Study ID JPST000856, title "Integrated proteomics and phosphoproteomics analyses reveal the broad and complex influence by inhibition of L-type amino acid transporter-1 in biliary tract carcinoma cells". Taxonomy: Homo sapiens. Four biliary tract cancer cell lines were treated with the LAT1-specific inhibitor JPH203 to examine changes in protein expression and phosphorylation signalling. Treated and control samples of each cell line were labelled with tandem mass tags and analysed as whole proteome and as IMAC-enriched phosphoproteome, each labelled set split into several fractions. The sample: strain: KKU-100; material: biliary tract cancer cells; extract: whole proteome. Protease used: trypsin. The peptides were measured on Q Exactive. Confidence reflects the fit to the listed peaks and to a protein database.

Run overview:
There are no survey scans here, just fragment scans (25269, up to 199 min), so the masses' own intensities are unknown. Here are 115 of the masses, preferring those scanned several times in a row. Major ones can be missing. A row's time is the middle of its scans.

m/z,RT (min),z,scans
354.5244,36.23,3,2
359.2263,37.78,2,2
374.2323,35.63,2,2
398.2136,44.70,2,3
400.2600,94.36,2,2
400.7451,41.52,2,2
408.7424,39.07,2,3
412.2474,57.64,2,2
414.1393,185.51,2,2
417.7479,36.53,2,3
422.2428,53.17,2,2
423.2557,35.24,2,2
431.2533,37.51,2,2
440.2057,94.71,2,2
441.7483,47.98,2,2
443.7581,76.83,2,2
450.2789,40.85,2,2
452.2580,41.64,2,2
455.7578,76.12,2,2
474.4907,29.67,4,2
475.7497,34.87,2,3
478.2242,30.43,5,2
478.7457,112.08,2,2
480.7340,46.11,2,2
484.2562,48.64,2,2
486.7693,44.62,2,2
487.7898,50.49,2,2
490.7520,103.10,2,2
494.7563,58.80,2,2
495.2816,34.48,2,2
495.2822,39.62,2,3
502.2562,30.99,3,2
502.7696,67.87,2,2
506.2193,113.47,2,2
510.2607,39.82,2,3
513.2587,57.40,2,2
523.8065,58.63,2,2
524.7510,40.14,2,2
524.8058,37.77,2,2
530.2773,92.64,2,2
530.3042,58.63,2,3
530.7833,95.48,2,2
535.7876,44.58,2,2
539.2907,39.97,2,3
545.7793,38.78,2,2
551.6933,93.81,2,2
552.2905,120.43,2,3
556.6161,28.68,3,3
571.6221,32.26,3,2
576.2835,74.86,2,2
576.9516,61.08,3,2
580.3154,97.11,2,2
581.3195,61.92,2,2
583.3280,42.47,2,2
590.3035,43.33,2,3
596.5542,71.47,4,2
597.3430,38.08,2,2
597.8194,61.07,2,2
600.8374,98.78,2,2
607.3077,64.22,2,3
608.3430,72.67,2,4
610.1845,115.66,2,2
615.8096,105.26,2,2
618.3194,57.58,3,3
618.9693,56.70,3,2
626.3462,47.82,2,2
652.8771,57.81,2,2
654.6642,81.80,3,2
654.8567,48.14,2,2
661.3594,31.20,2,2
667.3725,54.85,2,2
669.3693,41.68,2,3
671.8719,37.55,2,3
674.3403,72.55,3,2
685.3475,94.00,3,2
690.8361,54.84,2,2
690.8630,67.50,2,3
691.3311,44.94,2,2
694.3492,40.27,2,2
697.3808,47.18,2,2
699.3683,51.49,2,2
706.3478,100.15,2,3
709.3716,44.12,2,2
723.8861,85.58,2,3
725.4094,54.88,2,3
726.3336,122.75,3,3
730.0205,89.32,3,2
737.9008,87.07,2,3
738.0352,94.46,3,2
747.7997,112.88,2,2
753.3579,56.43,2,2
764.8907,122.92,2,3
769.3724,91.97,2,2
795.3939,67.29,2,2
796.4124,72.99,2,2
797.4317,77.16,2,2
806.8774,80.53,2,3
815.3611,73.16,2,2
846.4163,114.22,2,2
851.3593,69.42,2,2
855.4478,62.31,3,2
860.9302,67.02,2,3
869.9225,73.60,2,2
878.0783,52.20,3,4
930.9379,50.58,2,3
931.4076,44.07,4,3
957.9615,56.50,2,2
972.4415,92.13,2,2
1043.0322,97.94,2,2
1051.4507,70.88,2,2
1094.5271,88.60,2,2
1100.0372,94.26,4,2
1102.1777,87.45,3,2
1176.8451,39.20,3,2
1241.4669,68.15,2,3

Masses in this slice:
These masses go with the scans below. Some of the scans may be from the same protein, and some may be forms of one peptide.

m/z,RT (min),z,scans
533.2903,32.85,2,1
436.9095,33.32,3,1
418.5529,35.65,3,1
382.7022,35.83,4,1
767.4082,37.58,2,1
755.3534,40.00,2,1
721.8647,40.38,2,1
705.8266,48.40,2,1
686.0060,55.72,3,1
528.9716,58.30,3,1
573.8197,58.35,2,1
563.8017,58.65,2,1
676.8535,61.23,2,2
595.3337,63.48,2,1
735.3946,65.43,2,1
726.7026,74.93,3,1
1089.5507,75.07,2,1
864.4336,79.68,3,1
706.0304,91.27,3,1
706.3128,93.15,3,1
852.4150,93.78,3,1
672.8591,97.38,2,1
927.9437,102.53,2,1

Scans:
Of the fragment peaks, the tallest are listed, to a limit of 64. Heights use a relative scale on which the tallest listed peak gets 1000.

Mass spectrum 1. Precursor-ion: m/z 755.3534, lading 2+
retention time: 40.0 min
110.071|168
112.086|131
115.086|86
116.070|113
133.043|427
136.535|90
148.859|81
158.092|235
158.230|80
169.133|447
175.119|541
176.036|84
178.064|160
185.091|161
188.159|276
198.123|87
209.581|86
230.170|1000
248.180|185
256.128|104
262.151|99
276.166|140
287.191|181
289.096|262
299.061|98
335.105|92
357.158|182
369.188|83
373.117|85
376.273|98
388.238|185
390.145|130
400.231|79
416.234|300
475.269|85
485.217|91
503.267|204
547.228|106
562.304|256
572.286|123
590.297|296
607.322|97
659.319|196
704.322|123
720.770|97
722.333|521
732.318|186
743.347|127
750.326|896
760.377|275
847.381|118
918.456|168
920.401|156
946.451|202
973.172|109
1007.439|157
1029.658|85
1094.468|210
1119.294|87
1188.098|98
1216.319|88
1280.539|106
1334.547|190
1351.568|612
Likeliest peptide: (tmt)-GESSC(cam)PVC(cam)QTR
Confidence in the match: near certain
Peak identities: 230.170 -> tag ion, 750.326 -> b5+, 175.119 -> y1+, 722.333 -> a5+, 133.043 -> immonium C(cam), 416.234 -> b2+, 590.297 -> b4+, 760.377 -> y6+, 562.304 -> a4+, 158.092 -> y1-NH3+, 1094.468 -> y9+, 503.267 -> b3+, 946.451 -> b7+, 732.318 -> b5-H2O+, 388.238 -> a2+, 357.158 -> C(cam)PV internal, 287.191 -> b1+, 918.456 -> a7+, 1007.439 -> y8+, 920.401 -> y7+, 276.166 -> y2+, 112.086 -> immonium R-NH3, 390.145 -> C(cam)QT internal, 743.347 -> y6-NH3+, 572.286 -> b4-H2O+, 847.381 -> b6+, 547.228 -> y4-NH3+, 485.217 -> PVC(cam)Q internal, 475.269 -> a3+

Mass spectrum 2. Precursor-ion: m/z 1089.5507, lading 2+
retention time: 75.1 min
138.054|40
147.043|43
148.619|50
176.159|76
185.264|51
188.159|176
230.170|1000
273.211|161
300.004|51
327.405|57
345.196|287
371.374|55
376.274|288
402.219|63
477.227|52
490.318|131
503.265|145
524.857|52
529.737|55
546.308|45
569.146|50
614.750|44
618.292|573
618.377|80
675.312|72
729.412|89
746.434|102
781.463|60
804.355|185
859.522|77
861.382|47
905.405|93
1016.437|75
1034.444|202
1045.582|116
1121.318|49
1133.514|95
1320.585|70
Likeliest peptide: (tmt)-DGTDGETEVGEIQQNK(tmt)
Confidence in the match: near certain
Peak identities: 230.170 -> tag ion, 618.292 -> b4+, 376.274 -> y1+, 345.196 -> b1+, 1034.444 -> b8+, 804.355 -> b6+, 503.265 -> b3+, 490.318 -> y2+, 1045.582 -> y7+, 746.434 -> y4+, 1133.514 -> b9+, 905.405 -> b7+, 729.412 -> y4-NH3+, 618.377 -> y3+, 859.522 -> y5+, 1016.437 -> b8-H2O+, 675.312 -> b5+, 402.219 -> b2+

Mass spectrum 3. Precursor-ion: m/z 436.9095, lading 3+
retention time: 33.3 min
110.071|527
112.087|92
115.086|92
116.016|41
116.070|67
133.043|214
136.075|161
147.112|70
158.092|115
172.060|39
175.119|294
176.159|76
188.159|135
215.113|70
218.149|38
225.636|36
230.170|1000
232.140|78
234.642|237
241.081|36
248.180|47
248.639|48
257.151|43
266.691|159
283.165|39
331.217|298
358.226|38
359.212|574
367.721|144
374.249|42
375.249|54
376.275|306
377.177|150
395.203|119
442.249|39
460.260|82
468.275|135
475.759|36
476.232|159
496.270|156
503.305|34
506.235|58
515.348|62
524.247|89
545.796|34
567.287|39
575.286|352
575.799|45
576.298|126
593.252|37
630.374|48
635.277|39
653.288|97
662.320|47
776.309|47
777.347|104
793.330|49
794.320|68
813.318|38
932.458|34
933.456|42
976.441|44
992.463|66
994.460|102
Likeliest peptide: (tmt)-ETDSDRK(tmt)
Confidence in the match: near certain
Peak identities: 230.170 -> tag ion, 359.212 -> b1+, 575.286 -> b3+, 376.275 -> y1+, 331.217 -> a1+, 266.691 -> y2++, 367.721 -> y4++, 777.347 -> b5+, 112.087 -> immonium R-NH3, 460.260 -> b2+, 515.348 -> y2-NH3+, 630.374 -> y3-NH3+, 662.320 -> b4+, 933.456 -> b6+, 442.249 -> b2-H2O+, 475.759 -> y6++

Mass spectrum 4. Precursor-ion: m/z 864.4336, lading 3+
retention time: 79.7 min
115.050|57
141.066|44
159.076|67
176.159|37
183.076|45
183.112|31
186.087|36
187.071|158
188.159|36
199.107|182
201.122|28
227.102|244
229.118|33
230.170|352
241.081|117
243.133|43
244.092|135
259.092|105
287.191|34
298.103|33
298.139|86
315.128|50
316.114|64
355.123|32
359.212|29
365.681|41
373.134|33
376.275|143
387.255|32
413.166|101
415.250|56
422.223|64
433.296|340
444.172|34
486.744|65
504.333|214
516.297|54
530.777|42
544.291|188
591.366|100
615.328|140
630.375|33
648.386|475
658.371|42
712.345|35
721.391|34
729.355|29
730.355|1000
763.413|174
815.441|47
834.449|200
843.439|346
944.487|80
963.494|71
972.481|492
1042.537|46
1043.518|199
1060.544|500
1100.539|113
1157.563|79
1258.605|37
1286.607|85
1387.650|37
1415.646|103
Likeliest peptide: unassigned

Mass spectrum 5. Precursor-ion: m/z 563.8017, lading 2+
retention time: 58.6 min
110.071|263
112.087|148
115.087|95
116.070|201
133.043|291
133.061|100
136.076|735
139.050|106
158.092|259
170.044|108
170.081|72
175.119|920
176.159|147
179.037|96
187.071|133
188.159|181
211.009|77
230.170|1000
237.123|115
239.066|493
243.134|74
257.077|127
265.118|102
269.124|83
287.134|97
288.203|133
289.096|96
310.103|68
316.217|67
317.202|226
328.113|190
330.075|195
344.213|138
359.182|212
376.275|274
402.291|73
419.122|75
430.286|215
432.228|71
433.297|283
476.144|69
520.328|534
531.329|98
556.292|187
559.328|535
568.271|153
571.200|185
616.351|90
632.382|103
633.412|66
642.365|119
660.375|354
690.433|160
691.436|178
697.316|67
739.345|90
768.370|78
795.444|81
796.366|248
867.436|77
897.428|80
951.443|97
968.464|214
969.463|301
Likeliest peptide: (tmt)-SLETYER
Confidence in the match: near certain
Peak identities: 230.170 -> tag ion, 175.119 -> y1+, 136.076 -> immonium Y, 559.328 -> b3+, 660.375 -> b4+, 158.092 -> y1-NH3+, 317.202 -> b1+, 430.286 -> b2+, 568.271 -> y4+, 112.087 -> immonium R-NH3, 642.365 -> b4-H2O+, 632.382 -> a4+, 531.329 -> a3+, 287.134 -> y2-NH3+, 402.291 -> a2+, 697.316 -> y5+

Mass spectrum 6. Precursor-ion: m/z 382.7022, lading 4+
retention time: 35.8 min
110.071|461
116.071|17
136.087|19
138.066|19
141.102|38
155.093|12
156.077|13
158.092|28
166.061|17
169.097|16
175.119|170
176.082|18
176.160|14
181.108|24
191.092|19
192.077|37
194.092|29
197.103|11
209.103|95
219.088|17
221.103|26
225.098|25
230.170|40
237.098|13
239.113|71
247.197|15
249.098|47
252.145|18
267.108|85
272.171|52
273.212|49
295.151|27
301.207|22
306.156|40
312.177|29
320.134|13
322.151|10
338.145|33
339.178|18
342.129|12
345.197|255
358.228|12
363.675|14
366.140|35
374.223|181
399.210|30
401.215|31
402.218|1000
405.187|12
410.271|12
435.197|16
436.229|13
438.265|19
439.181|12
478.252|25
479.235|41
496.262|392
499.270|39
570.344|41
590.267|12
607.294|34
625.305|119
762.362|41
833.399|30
Likeliest peptide: (tmt)-DGPVPAHEPSHR
Confidence in the match: near certain
Peak identities: 402.218 -> b2+, 110.071 -> immonium H, 496.262 -> y4+, 345.197 -> b1+, 374.223 -> a2+, 175.119 -> y1+, 625.305 -> y5+, 209.103 -> AH internal, 267.108 -> HE internal, 239.113 -> HE-CO internal, 249.098 -> HE-H2O internal, 479.235 -> y4-NH3+, 762.362 -> y6+, 230.170 -> tag ion, 306.156 -> PAH internal, 499.270 -> b3+, 141.102 -> PA-CO internal, 607.294 -> y5-H2O+, 338.145 -> AHE internal, 399.210 -> y3+, 833.399 -> y7+, 312.177 -> y2+, 158.092 -> y1-NH3+, 295.151 -> y2-NH3+, 225.098 -> SH internal, 478.252 -> y4-H2O+, 181.108 -> AH-CO internal, 169.097 -> PA internal, 435.197 -> PAHE internal, 320.134 -> AHE-H2O internal, 197.103 -> SH-CO internal, 322.151 -> PSH internal

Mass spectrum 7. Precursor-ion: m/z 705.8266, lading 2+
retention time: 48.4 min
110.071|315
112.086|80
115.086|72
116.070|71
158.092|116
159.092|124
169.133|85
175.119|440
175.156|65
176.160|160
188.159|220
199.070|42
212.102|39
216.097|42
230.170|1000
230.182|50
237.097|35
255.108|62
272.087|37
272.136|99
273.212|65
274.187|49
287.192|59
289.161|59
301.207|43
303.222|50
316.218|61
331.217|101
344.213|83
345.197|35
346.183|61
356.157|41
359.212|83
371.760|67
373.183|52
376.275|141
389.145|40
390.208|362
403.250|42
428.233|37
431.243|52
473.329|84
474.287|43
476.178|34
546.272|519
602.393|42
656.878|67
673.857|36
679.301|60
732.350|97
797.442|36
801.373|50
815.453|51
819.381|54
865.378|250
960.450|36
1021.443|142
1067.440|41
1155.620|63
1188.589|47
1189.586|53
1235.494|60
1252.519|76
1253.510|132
Likeliest peptide: (tmt)-NSDWSSDTNR
Confidence in the match: near certain
Peak identities: 230.170 -> tag ion, 546.272 -> b3+, 175.119 -> y1+, 390.208 -> y3+, 865.378 -> y7+, 1021.443 -> b7+, 159.092 -> immonium W, 158.092 -> y1-NH3+, 272.136 -> y2-NH3+, 732.350 -> b4+, 344.213 -> b1+, 112.086 -> immonium R-NH3, 316.218 -> a1+, 679.301 -> y6+, 289.161 -> y2+, 819.381 -> b5+, 431.243 -> b2+, 373.183 -> y3-NH3+, 801.373 -> b5-H2O+, 403.250 -> a2+, 1067.440 -> y9+, 389.145 -> SDW internal, 476.178 -> SDWS internal

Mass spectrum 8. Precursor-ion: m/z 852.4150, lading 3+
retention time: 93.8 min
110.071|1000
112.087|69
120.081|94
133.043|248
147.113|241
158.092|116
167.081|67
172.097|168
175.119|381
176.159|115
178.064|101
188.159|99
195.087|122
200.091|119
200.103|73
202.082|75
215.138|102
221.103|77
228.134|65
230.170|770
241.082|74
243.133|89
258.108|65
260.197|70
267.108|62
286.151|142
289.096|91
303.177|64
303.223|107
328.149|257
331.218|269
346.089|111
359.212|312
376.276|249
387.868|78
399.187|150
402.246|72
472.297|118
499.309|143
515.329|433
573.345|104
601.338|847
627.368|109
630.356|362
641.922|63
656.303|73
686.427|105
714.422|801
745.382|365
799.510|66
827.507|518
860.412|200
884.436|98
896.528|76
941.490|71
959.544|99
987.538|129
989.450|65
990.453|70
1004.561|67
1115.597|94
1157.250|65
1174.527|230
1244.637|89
Likeliest peptide: (tmt)-EIELLC(cam)QEHGQEN(deam)DDLVQR
Confidence in the match: near certain
Peak identities: 110.071 -> immonium H, 601.338 -> b3+, 714.422 -> b4+, 230.170 -> tag ion, 827.507 -> b5+, 515.329 -> y4+, 175.119 -> y1+, 745.382 -> y6+, 630.356 -> y5+, 359.212 -> b1+, 331.218 -> a1+, 133.043 -> immonium C(cam), 1174.527 -> y10+, 860.412 -> y7+, 286.151 -> y2-NH3+, 987.538 -> b6+, 195.087 -> HG internal, 472.297 -> b2+, 158.092 -> y1-NH3+, 346.089 -> N(deam)DD internal, 686.427 -> a4+, 573.345 -> a3+, 215.138 -> IE-CO internal, 959.544 -> a6+, 1115.597 -> b7+, 289.096 -> C(cam)Q internal, 1244.637 -> b8+, 243.133 -> IE internal, 656.303 -> y11++, 402.246 -> y3+, 990.453 -> y8+ M+1, 112.087 -> immonium R-NH3, 799.510 -> a5+, 989.450 -> y8+, 258.108 -> QE internal, 228.134 -> VQ internal, 303.177 -> y2+, 267.108 -> EH internal

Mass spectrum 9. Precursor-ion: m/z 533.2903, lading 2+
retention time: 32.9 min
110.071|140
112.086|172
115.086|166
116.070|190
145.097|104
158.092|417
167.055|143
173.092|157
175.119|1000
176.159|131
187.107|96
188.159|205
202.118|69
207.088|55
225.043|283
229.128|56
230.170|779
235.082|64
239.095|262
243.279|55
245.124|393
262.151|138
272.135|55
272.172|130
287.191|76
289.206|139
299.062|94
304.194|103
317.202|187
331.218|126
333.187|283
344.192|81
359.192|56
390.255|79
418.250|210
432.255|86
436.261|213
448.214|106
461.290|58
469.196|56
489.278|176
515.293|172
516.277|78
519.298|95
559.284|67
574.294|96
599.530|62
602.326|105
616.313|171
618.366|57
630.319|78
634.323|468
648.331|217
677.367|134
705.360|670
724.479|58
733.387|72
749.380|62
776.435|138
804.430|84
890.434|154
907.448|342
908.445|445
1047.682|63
Likeliest peptide: (tmt)-STN(deam)TAVSR
Confidence in the match: very likely
Peak identities: 175.119 -> y1+, 230.170 -> tag ion, 705.360 -> b5+, 634.323 -> b4+, 158.092 -> y1-NH3+, 245.124 -> y2-NH3+, 648.331 -> y6+, 418.250 -> b2+, 317.202 -> b1+, 515.293 -> y5-H2O+, 112.086 -> immonium R-NH3, 616.313 -> b4-H2O+, 173.092 -> TA internal, 289.206 -> a1+, 262.151 -> y2+, 776.435 -> a6+, 677.367 -> a5+, 145.097 -> TA-CO internal, 187.107 -> VS internal, 432.255 -> y4+, 804.430 -> b6+, 344.192 -> y3-NH3+, 390.255 -> a2+, 516.277 -> y5-NH3+, 630.319 -> y6-H2O+, 749.380 -> y7+, 359.192 -> TAVS internal

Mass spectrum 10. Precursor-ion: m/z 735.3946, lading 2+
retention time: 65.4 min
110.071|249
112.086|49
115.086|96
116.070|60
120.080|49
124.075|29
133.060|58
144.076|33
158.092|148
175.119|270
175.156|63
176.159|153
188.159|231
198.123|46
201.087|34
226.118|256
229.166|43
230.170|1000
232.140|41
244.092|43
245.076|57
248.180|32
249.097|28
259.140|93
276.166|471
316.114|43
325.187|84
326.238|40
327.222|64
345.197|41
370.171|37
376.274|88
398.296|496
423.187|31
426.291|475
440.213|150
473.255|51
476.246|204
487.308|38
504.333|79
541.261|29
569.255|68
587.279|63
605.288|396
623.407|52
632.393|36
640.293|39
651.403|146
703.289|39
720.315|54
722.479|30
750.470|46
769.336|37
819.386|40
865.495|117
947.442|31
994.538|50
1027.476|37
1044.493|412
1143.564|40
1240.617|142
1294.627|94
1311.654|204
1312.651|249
Likeliest peptide: (tmt)-PVPQVDEAETR
Confidence in the match: near certain
Peak identities: 230.170 -> tag ion, 398.296 -> a2+, 426.291 -> b2+, 276.166 -> y2+, 1044.493 -> y9+, 605.288 -> y5+, 175.119 -> y1+, 226.118 -> PQ internal, 476.246 -> y4+, 440.213 -> PQVD internal, 158.092 -> y1-NH3+, 651.403 -> b4+, 865.495 -> b6+, 259.140 -> y2-NH3+, 325.187 -> VPQ internal, 569.255 -> PQVDE internal, 327.222 -> b1+, 587.279 -> y5-H2O+, 245.076 -> DE internal, 720.315 -> y6+, 623.407 -> a4+, 994.538 -> b7+, 112.086 -> immonium R-NH3, 750.470 -> b5+, 198.123 -> PQ-CO internal, 316.114 -> DEA internal, 1143.564 -> y10+, 819.386 -> y7+, 703.289 -> y6-NH3+, 640.293 -> PQVDEA internal, 1027.476 -> y9-NH3+, 201.087 -> EA internal, 947.442 -> y8+, 722.479 -> a5+

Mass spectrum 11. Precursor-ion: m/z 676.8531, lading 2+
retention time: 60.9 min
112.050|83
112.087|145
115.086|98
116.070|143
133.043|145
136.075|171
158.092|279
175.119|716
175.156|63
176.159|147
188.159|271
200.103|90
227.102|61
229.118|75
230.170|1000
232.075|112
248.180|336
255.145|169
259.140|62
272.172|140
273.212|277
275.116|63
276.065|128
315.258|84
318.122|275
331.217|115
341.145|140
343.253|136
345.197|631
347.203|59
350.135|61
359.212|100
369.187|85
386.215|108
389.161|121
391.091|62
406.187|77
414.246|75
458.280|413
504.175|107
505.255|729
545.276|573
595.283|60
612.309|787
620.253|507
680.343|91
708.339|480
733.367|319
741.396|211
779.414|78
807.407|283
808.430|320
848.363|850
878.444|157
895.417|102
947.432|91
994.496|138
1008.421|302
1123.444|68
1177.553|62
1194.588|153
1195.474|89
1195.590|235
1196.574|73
Likeliest peptide: (tmt)-EADYVAQATR
Confidence in the match: very likely
Peak identities: 230.170 -> tag ion, 175.119 -> y1+, 545.276 -> b3+, 708.339 -> b4+, 808.430 -> y7+, 807.407 -> b5+, 158.092 -> y1-NH3+, 136.075 -> immonium Y, 878.444 -> b6+, 112.087 -> immonium R-NH3, 994.496 -> y9+, 331.217 -> a1+, 359.212 -> b1+, 680.343 -> a4+, 779.414 -> a5+, 259.140 -> y2-NH3+, 350.135 -> ADY internal, 347.203 -> y3+

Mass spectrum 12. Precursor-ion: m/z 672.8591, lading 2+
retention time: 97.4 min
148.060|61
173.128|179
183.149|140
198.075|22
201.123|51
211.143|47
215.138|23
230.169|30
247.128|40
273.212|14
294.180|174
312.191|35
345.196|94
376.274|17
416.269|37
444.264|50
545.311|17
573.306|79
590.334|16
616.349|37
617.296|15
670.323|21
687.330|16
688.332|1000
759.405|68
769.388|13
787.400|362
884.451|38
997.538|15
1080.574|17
Likeliest peptide: (tmt)-DVEDVPITVE
Confidence in the match: near certain
Peak identities: 688.332 -> b4+, 787.400 -> b5+, 173.128 -> TV-CO internal, 294.180 -> PIT-H2O internal, 183.149 -> PI-CO internal, 345.196 -> b1+, 573.306 -> b3+, 759.405 -> a5+, 148.060 -> y1+, 201.123 -> TV internal, 444.264 -> b2+, 211.143 -> PI internal, 247.128 -> y2+, 884.451 -> b6+, 416.269 -> a2+, 312.191 -> PIT internal, 230.169 -> tag ion, 215.138 -> IT internal, 670.323 -> b4-H2O+, 1080.574 -> b8-H2O+, 545.311 -> a3+, 997.538 -> b7+, 769.388 -> b5-H2O+

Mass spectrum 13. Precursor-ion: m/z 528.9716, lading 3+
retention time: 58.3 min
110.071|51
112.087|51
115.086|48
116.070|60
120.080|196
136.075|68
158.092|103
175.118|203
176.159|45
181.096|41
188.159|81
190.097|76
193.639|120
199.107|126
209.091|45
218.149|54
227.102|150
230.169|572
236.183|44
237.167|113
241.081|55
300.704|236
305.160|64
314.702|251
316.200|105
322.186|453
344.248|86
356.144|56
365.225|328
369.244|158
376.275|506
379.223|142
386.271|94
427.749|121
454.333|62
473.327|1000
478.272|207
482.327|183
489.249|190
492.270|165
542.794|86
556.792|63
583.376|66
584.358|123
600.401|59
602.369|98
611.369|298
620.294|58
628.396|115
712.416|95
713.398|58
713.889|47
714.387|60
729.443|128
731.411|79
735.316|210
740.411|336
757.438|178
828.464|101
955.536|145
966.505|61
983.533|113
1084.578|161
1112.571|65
Likeliest peptide: (tmt)-RLEEPEEPK(tmt)
Confidence in the match: near certain
Peak identities: 473.327 -> y2+, 230.169 -> tag ion, 376.275 -> y1+, 740.411 -> b4-NH3+, 611.369 -> b3-NH3+, 314.702 -> b3++, 482.327 -> b2-NH3+, 757.438 -> b4+, 492.270 -> b6++, 1084.578 -> a7+, 227.102 -> EP internal, 955.536 -> a6+, 379.223 -> b4++, 729.443 -> a4+, 199.107 -> EP-CO internal, 584.358 -> y3-H2O+, 427.749 -> b5++, 193.639 -> b1++, 628.396 -> b3+, 983.533 -> b6+, 237.167 -> y2++, 828.464 -> y5+, 602.369 -> y3+, 386.271 -> b1+, 731.411 -> y4+, 1112.571 -> b7+, 556.792 -> b7++, 966.505 -> b6-NH3+, 714.387 -> y4-NH3+, 600.401 -> a3+, 713.398 -> y4-H2O+, 356.144 -> EEP internal, 112.087 -> immonium R-NH3, 209.091 -> EP-H2O internal

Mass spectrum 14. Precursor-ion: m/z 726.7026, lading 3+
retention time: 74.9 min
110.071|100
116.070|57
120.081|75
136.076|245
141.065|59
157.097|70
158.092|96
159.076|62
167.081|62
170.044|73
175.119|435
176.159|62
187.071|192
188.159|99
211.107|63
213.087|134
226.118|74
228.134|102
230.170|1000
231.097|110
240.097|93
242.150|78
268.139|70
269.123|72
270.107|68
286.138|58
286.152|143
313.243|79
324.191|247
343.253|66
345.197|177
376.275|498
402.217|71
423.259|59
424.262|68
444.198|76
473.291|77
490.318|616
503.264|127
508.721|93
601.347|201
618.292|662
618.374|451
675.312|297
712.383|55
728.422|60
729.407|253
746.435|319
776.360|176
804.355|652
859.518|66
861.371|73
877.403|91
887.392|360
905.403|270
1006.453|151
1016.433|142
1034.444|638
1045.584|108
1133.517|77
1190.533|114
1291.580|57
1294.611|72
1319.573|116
Same neutral mass as scan 2, in a different charge state and at about the same time. Recurring here: that scan's b8+, b9+, y1+, y2+, y3+, y4+, y5+ and y7+.
Likeliest peptide: (tmt)-DGTDGETEVGEIQQNK(tmt)
Confidence in the match: near certain
Peak identities: 230.170 -> tag ion, 618.292 -> b4+, 804.355 -> b6+, 1034.444 -> b8+, 490.318 -> y2+, 376.275 -> y1+, 618.374 -> y3+, 887.392 -> b7-H2O+, 746.435 -> y4+, 675.312 -> b5+, 905.403 -> b7+, 729.407 -> y4-NH3+, 601.347 -> y3-NH3+, 187.071 -> GE internal, 345.197 -> b1+, 776.360 -> a6+, 1006.453 -> a8+, 1016.433 -> b8-H2O+, 213.087 -> ET-H2O internal, 503.264 -> b3+, 1319.573 -> b11+, 1190.533 -> b10+, 231.097 -> ET internal, 1045.584 -> y7+, 877.403 -> a7+, 242.150 -> IQ internal, 473.291 -> y2-NH3+, 1133.517 -> b9+, 402.217 -> b2+, 157.097 -> VG internal, 859.518 -> y5+, 159.076 -> GT internal, 728.422 -> y4-H2O+, 141.065 -> GT-H2O internal, 286.138 -> EVG internal, 1291.580 -> a11+

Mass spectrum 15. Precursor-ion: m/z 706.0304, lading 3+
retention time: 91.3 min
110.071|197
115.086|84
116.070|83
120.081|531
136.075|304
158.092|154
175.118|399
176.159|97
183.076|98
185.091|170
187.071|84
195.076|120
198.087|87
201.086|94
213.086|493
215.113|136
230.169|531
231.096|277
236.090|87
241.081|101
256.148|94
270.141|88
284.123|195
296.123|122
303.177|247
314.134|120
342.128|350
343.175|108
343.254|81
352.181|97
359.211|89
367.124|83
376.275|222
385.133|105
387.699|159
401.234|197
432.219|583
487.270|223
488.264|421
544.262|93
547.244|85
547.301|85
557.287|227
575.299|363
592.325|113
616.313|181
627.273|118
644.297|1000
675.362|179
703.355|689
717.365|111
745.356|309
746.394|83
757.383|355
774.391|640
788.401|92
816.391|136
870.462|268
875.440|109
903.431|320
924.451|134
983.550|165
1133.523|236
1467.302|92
Likeliest peptide: (tmt)-GGGSSQAETELLIPDEAGR
Confidence in the match: near certain
Peak identities: 644.297 -> y6+, 703.355 -> b6+, 774.391 -> b7+, 432.219 -> y4+, 230.169 -> tag ion, 213.086 -> PD internal, 488.264 -> b4+, 175.118 -> y1+, 575.299 -> b5+, 757.383 -> y7+, 342.128 -> PDE internal, 903.431 -> b8+, 231.096 -> ET internal, 870.462 -> y8+, 303.177 -> y3+, 1133.523 -> b10+, 557.287 -> b5-H2O+, 401.234 -> b3+, 675.362 -> a6+, 185.091 -> PD-CO internal, 983.550 -> y9+, 158.092 -> y1-NH3+, 215.113 -> y2-NH3+, 627.273 -> y6-NH3+, 875.440 -> a8+, 183.076 -> AE-H2O internal, 201.086 -> AE internal, 547.301 -> a5+, 547.244 -> y5+, 746.394 -> a7+
Probable second peptide in the scan: (tmt)-AADEEAFEDNSEEYIR (3+, m/z 706.32): 487.270 -> b3+, 616.313 -> b4+, 745.356 -> b5+, 816.391 -> b6+

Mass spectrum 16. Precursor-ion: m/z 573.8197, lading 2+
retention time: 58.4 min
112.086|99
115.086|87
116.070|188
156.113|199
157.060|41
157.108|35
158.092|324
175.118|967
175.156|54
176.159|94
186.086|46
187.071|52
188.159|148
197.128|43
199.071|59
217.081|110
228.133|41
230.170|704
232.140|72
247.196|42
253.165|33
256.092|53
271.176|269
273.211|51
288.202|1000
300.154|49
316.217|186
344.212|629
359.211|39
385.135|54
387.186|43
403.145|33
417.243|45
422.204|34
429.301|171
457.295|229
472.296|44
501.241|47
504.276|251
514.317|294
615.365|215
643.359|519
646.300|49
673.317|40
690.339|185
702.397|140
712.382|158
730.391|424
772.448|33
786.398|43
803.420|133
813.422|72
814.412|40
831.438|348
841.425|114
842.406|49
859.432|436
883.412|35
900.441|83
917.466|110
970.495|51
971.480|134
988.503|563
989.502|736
Likeliest peptide: (tmt)-NLGESEIR
Confidence in the match: near certain
Peak identities: 288.202 -> y2+, 175.118 -> y1+, 230.170 -> tag ion, 344.212 -> b1+, 643.359 -> b4+, 859.432 -> b6+, 730.391 -> b5+, 831.438 -> a6+, 158.092 -> y1-NH3+, 514.317 -> b3+, 271.176 -> y2-NH3+, 504.276 -> y4+, 457.295 -> b2+, 615.365 -> a4+, 316.217 -> a1+, 690.339 -> y6+, 429.301 -> a2+, 712.382 -> b5-H2O+, 702.397 -> a5+, 803.420 -> y7+, 841.425 -> b6-H2O+, 217.081 -> ES internal, 112.086 -> immonium R-NH3, 199.071 -> ES-H2O internal, 187.071 -> GE internal, 300.154 -> LGE internal, 842.406 -> b6-NH3+, 417.243 -> y3+, 786.398 -> y7-NH3+, 387.186 -> LGES internal, 673.317 -> y6-NH3+, 157.108 -> y1-H2O+, 403.145 -> GESE internal

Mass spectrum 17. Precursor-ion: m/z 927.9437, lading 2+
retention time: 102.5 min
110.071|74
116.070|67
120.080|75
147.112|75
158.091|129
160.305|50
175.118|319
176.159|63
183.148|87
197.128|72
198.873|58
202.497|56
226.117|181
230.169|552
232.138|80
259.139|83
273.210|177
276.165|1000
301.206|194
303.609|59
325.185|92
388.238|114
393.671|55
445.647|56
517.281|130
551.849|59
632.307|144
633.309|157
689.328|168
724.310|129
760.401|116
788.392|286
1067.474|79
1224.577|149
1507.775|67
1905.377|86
Likeliest peptide: not identified

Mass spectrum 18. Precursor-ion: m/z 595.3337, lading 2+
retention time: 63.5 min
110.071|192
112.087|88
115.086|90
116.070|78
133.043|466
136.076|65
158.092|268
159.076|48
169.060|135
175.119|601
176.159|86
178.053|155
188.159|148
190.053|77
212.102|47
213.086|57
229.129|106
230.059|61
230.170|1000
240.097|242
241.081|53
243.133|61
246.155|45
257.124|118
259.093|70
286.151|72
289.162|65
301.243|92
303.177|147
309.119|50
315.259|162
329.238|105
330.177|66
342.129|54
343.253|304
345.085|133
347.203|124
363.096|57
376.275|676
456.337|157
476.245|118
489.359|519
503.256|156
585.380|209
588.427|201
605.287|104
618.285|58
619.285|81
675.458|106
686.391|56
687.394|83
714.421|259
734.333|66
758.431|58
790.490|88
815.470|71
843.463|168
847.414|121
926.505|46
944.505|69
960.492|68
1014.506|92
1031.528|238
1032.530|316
Likeliest peptide: (tmt)-LIEEETAR
Confidence in the match: near certain
Peak identities: 230.170 -> tag ion, 175.119 -> y1+, 343.253 -> b1+, 158.092 -> y1-NH3+, 714.421 -> b4+, 585.380 -> b3+, 843.463 -> b5+, 315.259 -> a1+, 456.337 -> b2+, 347.203 -> y3+, 847.414 -> y7+, 476.245 -> y4+, 229.129 -> y2-NH3+, 605.287 -> y5+, 112.087 -> immonium R-NH3, 815.470 -> a5+, 944.505 -> b6+, 330.177 -> y3-NH3+, 734.333 -> y6+, 926.505 -> b6-H2O+, 246.155 -> y2+

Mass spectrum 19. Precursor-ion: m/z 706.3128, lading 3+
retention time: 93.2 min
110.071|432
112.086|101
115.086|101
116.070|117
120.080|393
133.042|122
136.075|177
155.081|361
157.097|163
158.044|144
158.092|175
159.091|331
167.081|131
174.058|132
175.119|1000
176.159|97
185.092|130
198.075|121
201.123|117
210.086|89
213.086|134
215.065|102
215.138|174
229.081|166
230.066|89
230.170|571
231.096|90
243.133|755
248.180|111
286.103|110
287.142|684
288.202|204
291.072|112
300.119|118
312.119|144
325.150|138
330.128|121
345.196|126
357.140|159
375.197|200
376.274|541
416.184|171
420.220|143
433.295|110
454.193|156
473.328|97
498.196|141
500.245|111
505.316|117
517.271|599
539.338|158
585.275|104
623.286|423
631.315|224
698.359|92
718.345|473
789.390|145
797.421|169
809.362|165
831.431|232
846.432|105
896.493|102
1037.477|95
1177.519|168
Likeliest peptide: (ac)-MLEAPGPSDGC(cam)ELSNPSASR
Confidence in the match: near certain
Peak identities: 175.119 -> y1+, 287.142 -> b2+, 517.271 -> y5+, 718.345 -> y7+, 623.286 -> b6-H2O+, 831.431 -> y8+, 631.315 -> y6+, 158.092 -> y1-NH3+, 416.184 -> b3+, 1177.519 -> y11+, 357.140 -> GPSD internal, 454.193 -> PGPSD internal, 420.220 -> y4+, 174.058 -> b1+, 133.042 -> immonium C(cam), 300.119 -> PSD internal, 500.245 -> y5-NH3+, 112.086 -> immonium R-NH3

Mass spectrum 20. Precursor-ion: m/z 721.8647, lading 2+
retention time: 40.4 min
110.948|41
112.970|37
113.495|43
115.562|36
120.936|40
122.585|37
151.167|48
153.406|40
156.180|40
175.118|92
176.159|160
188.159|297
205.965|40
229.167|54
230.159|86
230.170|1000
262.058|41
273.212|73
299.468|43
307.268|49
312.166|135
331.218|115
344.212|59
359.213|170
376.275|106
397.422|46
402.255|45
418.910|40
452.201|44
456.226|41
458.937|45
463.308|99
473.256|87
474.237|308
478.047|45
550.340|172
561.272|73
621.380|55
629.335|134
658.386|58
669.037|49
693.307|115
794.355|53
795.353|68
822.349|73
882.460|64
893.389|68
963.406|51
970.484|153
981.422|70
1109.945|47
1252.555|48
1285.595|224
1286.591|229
Likeliest peptide: (tmt)-EDSC(cam)TASSK(tmt)
Confidence in the match: near certain
Peak identities: 230.170 -> tag ion, 474.237 -> b2+, 550.340 -> y3+, 359.213 -> b1+, 331.218 -> a1+, 376.275 -> y1+, 463.308 -> y2+, 822.349 -> b5+, 561.272 -> b3+, 893.389 -> b6+, 882.460 -> y6+, 621.380 -> y4+, 794.355 -> a5+, 456.226 -> b2-H2O+

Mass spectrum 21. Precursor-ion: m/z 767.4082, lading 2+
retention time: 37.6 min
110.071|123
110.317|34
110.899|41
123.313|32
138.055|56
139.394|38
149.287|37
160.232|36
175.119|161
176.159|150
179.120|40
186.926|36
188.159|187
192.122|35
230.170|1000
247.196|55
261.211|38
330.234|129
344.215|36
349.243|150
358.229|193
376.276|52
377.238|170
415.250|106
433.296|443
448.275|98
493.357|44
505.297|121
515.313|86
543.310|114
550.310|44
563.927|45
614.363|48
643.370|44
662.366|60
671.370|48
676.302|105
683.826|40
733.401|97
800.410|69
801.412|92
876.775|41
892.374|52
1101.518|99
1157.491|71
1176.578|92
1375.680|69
Likeliest peptide: no reliable match

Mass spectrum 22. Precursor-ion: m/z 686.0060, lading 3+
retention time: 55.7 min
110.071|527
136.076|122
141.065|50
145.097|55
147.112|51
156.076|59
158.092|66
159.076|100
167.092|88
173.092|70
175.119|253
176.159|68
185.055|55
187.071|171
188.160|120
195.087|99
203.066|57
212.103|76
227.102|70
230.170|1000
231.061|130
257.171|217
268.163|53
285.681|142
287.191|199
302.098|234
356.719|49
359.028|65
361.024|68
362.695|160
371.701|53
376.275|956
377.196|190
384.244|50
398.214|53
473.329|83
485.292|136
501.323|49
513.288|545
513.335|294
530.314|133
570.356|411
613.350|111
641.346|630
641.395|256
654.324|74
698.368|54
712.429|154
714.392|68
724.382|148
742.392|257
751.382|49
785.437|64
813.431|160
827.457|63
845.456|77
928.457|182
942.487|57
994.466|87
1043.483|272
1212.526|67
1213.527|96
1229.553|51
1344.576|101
Likeliest peptide: (tmt)-GPEQTADDADDAAGHK(tmt)
Confidence in the match: near certain
Peak identities: 230.170 -> tag ion, 376.275 -> y1+, 641.346 -> b4+, 513.288 -> b3+, 110.071 -> immonium H, 570.356 -> y3+, 513.335 -> y2+, 1043.483 -> b8+, 742.392 -> b5+, 641.395 -> y4+, 302.098 -> ADD internal, 257.171 -> y2++, 287.191 -> b1+, 928.457 -> b7+, 187.071 -> AD internal, 813.431 -> b6+, 712.429 -> y5+, 724.382 -> b5-H2O+, 285.681 -> y3++, 485.292 -> a3+, 231.061 -> DD internal, 613.350 -> a4+, 1344.576 -> b11+, 159.076 -> AD-CO internal, 195.087 -> GH internal, 1213.527 -> b10-NH3+ M+1, 167.092 -> GH-CO internal, 227.102 -> PE internal, 173.092 -> TA internal, 1212.526 -> b10-NH3+, 785.437 -> a6+, 827.457 -> y6+, 942.487 -> y7+, 203.066 -> DD-CO internal, 145.097 -> TA-CO internal, 1229.553 -> b10+, 384.244 -> b2+, 356.719 -> y5++

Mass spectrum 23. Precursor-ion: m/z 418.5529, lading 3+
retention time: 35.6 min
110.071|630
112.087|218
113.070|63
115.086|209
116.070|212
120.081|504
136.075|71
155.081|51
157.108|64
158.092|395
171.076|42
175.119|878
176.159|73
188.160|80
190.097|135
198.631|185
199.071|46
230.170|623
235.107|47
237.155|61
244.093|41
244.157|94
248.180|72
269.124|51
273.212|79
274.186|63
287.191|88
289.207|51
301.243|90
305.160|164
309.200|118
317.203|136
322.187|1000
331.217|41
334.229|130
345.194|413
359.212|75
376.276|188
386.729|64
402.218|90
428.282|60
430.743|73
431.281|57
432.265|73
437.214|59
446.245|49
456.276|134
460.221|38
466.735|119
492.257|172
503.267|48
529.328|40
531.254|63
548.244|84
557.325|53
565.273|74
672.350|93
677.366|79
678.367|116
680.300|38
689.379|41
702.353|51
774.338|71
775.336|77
Likeliest peptide: (tmt)-SRTDQDFR
Confidence in the match: near certain
Peak identities: 322.187 -> y2+, 175.119 -> y1+, 230.170 -> tag ion, 120.081 -> immonium F, 345.194 -> b4++, 158.092 -> y1-NH3+, 112.087 -> immonium R-NH3, 305.160 -> y2-NH3+, 317.203 -> b1+, 456.276 -> b2-NH3+, 466.735 -> b6++, 672.350 -> b4-NH3+, 548.244 -> y4-NH3+, 565.273 -> y4+, 157.108 -> y1-H2O+, 237.155 -> b2++, 437.214 -> y3+, 557.325 -> b3-NH3+, 289.207 -> a1+, 689.379 -> b4+, 244.093 -> DQ internal, 460.221 -> y7-H2O++, 680.300 -> y5+

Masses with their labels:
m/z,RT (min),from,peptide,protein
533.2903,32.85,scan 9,(tmt)-STN(deam)TAVSR,ARGLU1
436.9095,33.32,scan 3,(tmt)-ETDSDRK(tmt),RBM6
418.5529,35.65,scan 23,(tmt)-SRTDQDFR,RBM6
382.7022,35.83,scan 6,(tmt)-DGPVPAHEPSHR,CCDC9
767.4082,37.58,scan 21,unlabelled,-
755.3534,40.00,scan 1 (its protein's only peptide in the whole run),(tmt)-GESSC(cam)PVC(cam)QTR,TRIM22 (rests on one peptide)
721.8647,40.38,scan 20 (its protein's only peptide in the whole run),(tmt)-EDSC(cam)TASSK(tmt),MACO1 (rests on one peptide)
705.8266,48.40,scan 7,(tmt)-NSDWSSDTNR,RBM6
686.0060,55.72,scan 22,(tmt)-GPEQTADDADDAAGHK(tmt),RPTOR
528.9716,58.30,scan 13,(tmt)-RLEEPEEPK(tmt),EIF3J
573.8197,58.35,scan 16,(tmt)-NLGESEIR,PSMD6
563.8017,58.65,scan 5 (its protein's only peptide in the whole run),(tmt)-SLETYER,VPS72 (rests on one peptide)
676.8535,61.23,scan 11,(tmt)-EADYVAQATR,HEBP1
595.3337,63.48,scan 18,(tmt)-LIEEETAR,ARGLU1
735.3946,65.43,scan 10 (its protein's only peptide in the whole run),(tmt)-PVPQVDEAETR,UTP3 (rests on one peptide)
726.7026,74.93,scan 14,(tmt)-DGTDGETEVGEIQQNK(tmt),ZCCHC8
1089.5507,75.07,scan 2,(tmt)-DGTDGETEVGEIQQNK(tmt),ZCCHC8
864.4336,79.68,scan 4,unlabelled,-
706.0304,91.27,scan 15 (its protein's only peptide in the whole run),(tmt)-GGGSSQAETELLIPDEAGR,USP20 (rests on one peptide)
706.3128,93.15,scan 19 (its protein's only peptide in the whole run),(ac)-MLEAPGPSDGC(cam)ELSNPSASR,DUSP12 (rests on one peptide)
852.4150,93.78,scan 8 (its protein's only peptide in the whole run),(tmt)-EIELLC(cam)QEHGQEN(deam)DDLVQR,MAPRE2 (rests on one peptide)
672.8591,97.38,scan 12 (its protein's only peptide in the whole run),(tmt)-DVEDVPITVE,BYSL (rests on one peptide)
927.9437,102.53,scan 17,unlabelled,-

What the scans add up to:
- Scans 3, 7 and 23: 3 peptides of RNA-binding protein 6 (RBM6, P78332). These scans cover residues 263-270, 771-780 and 1036-1042 of its 1123 residues.
- Scans 9 and 18: 2 peptides of Arginine and glutamate-rich protein 1 (ARGLU1, Q9NWB6). These scans cover residues 60-67 and 125-132 of its 273 residues.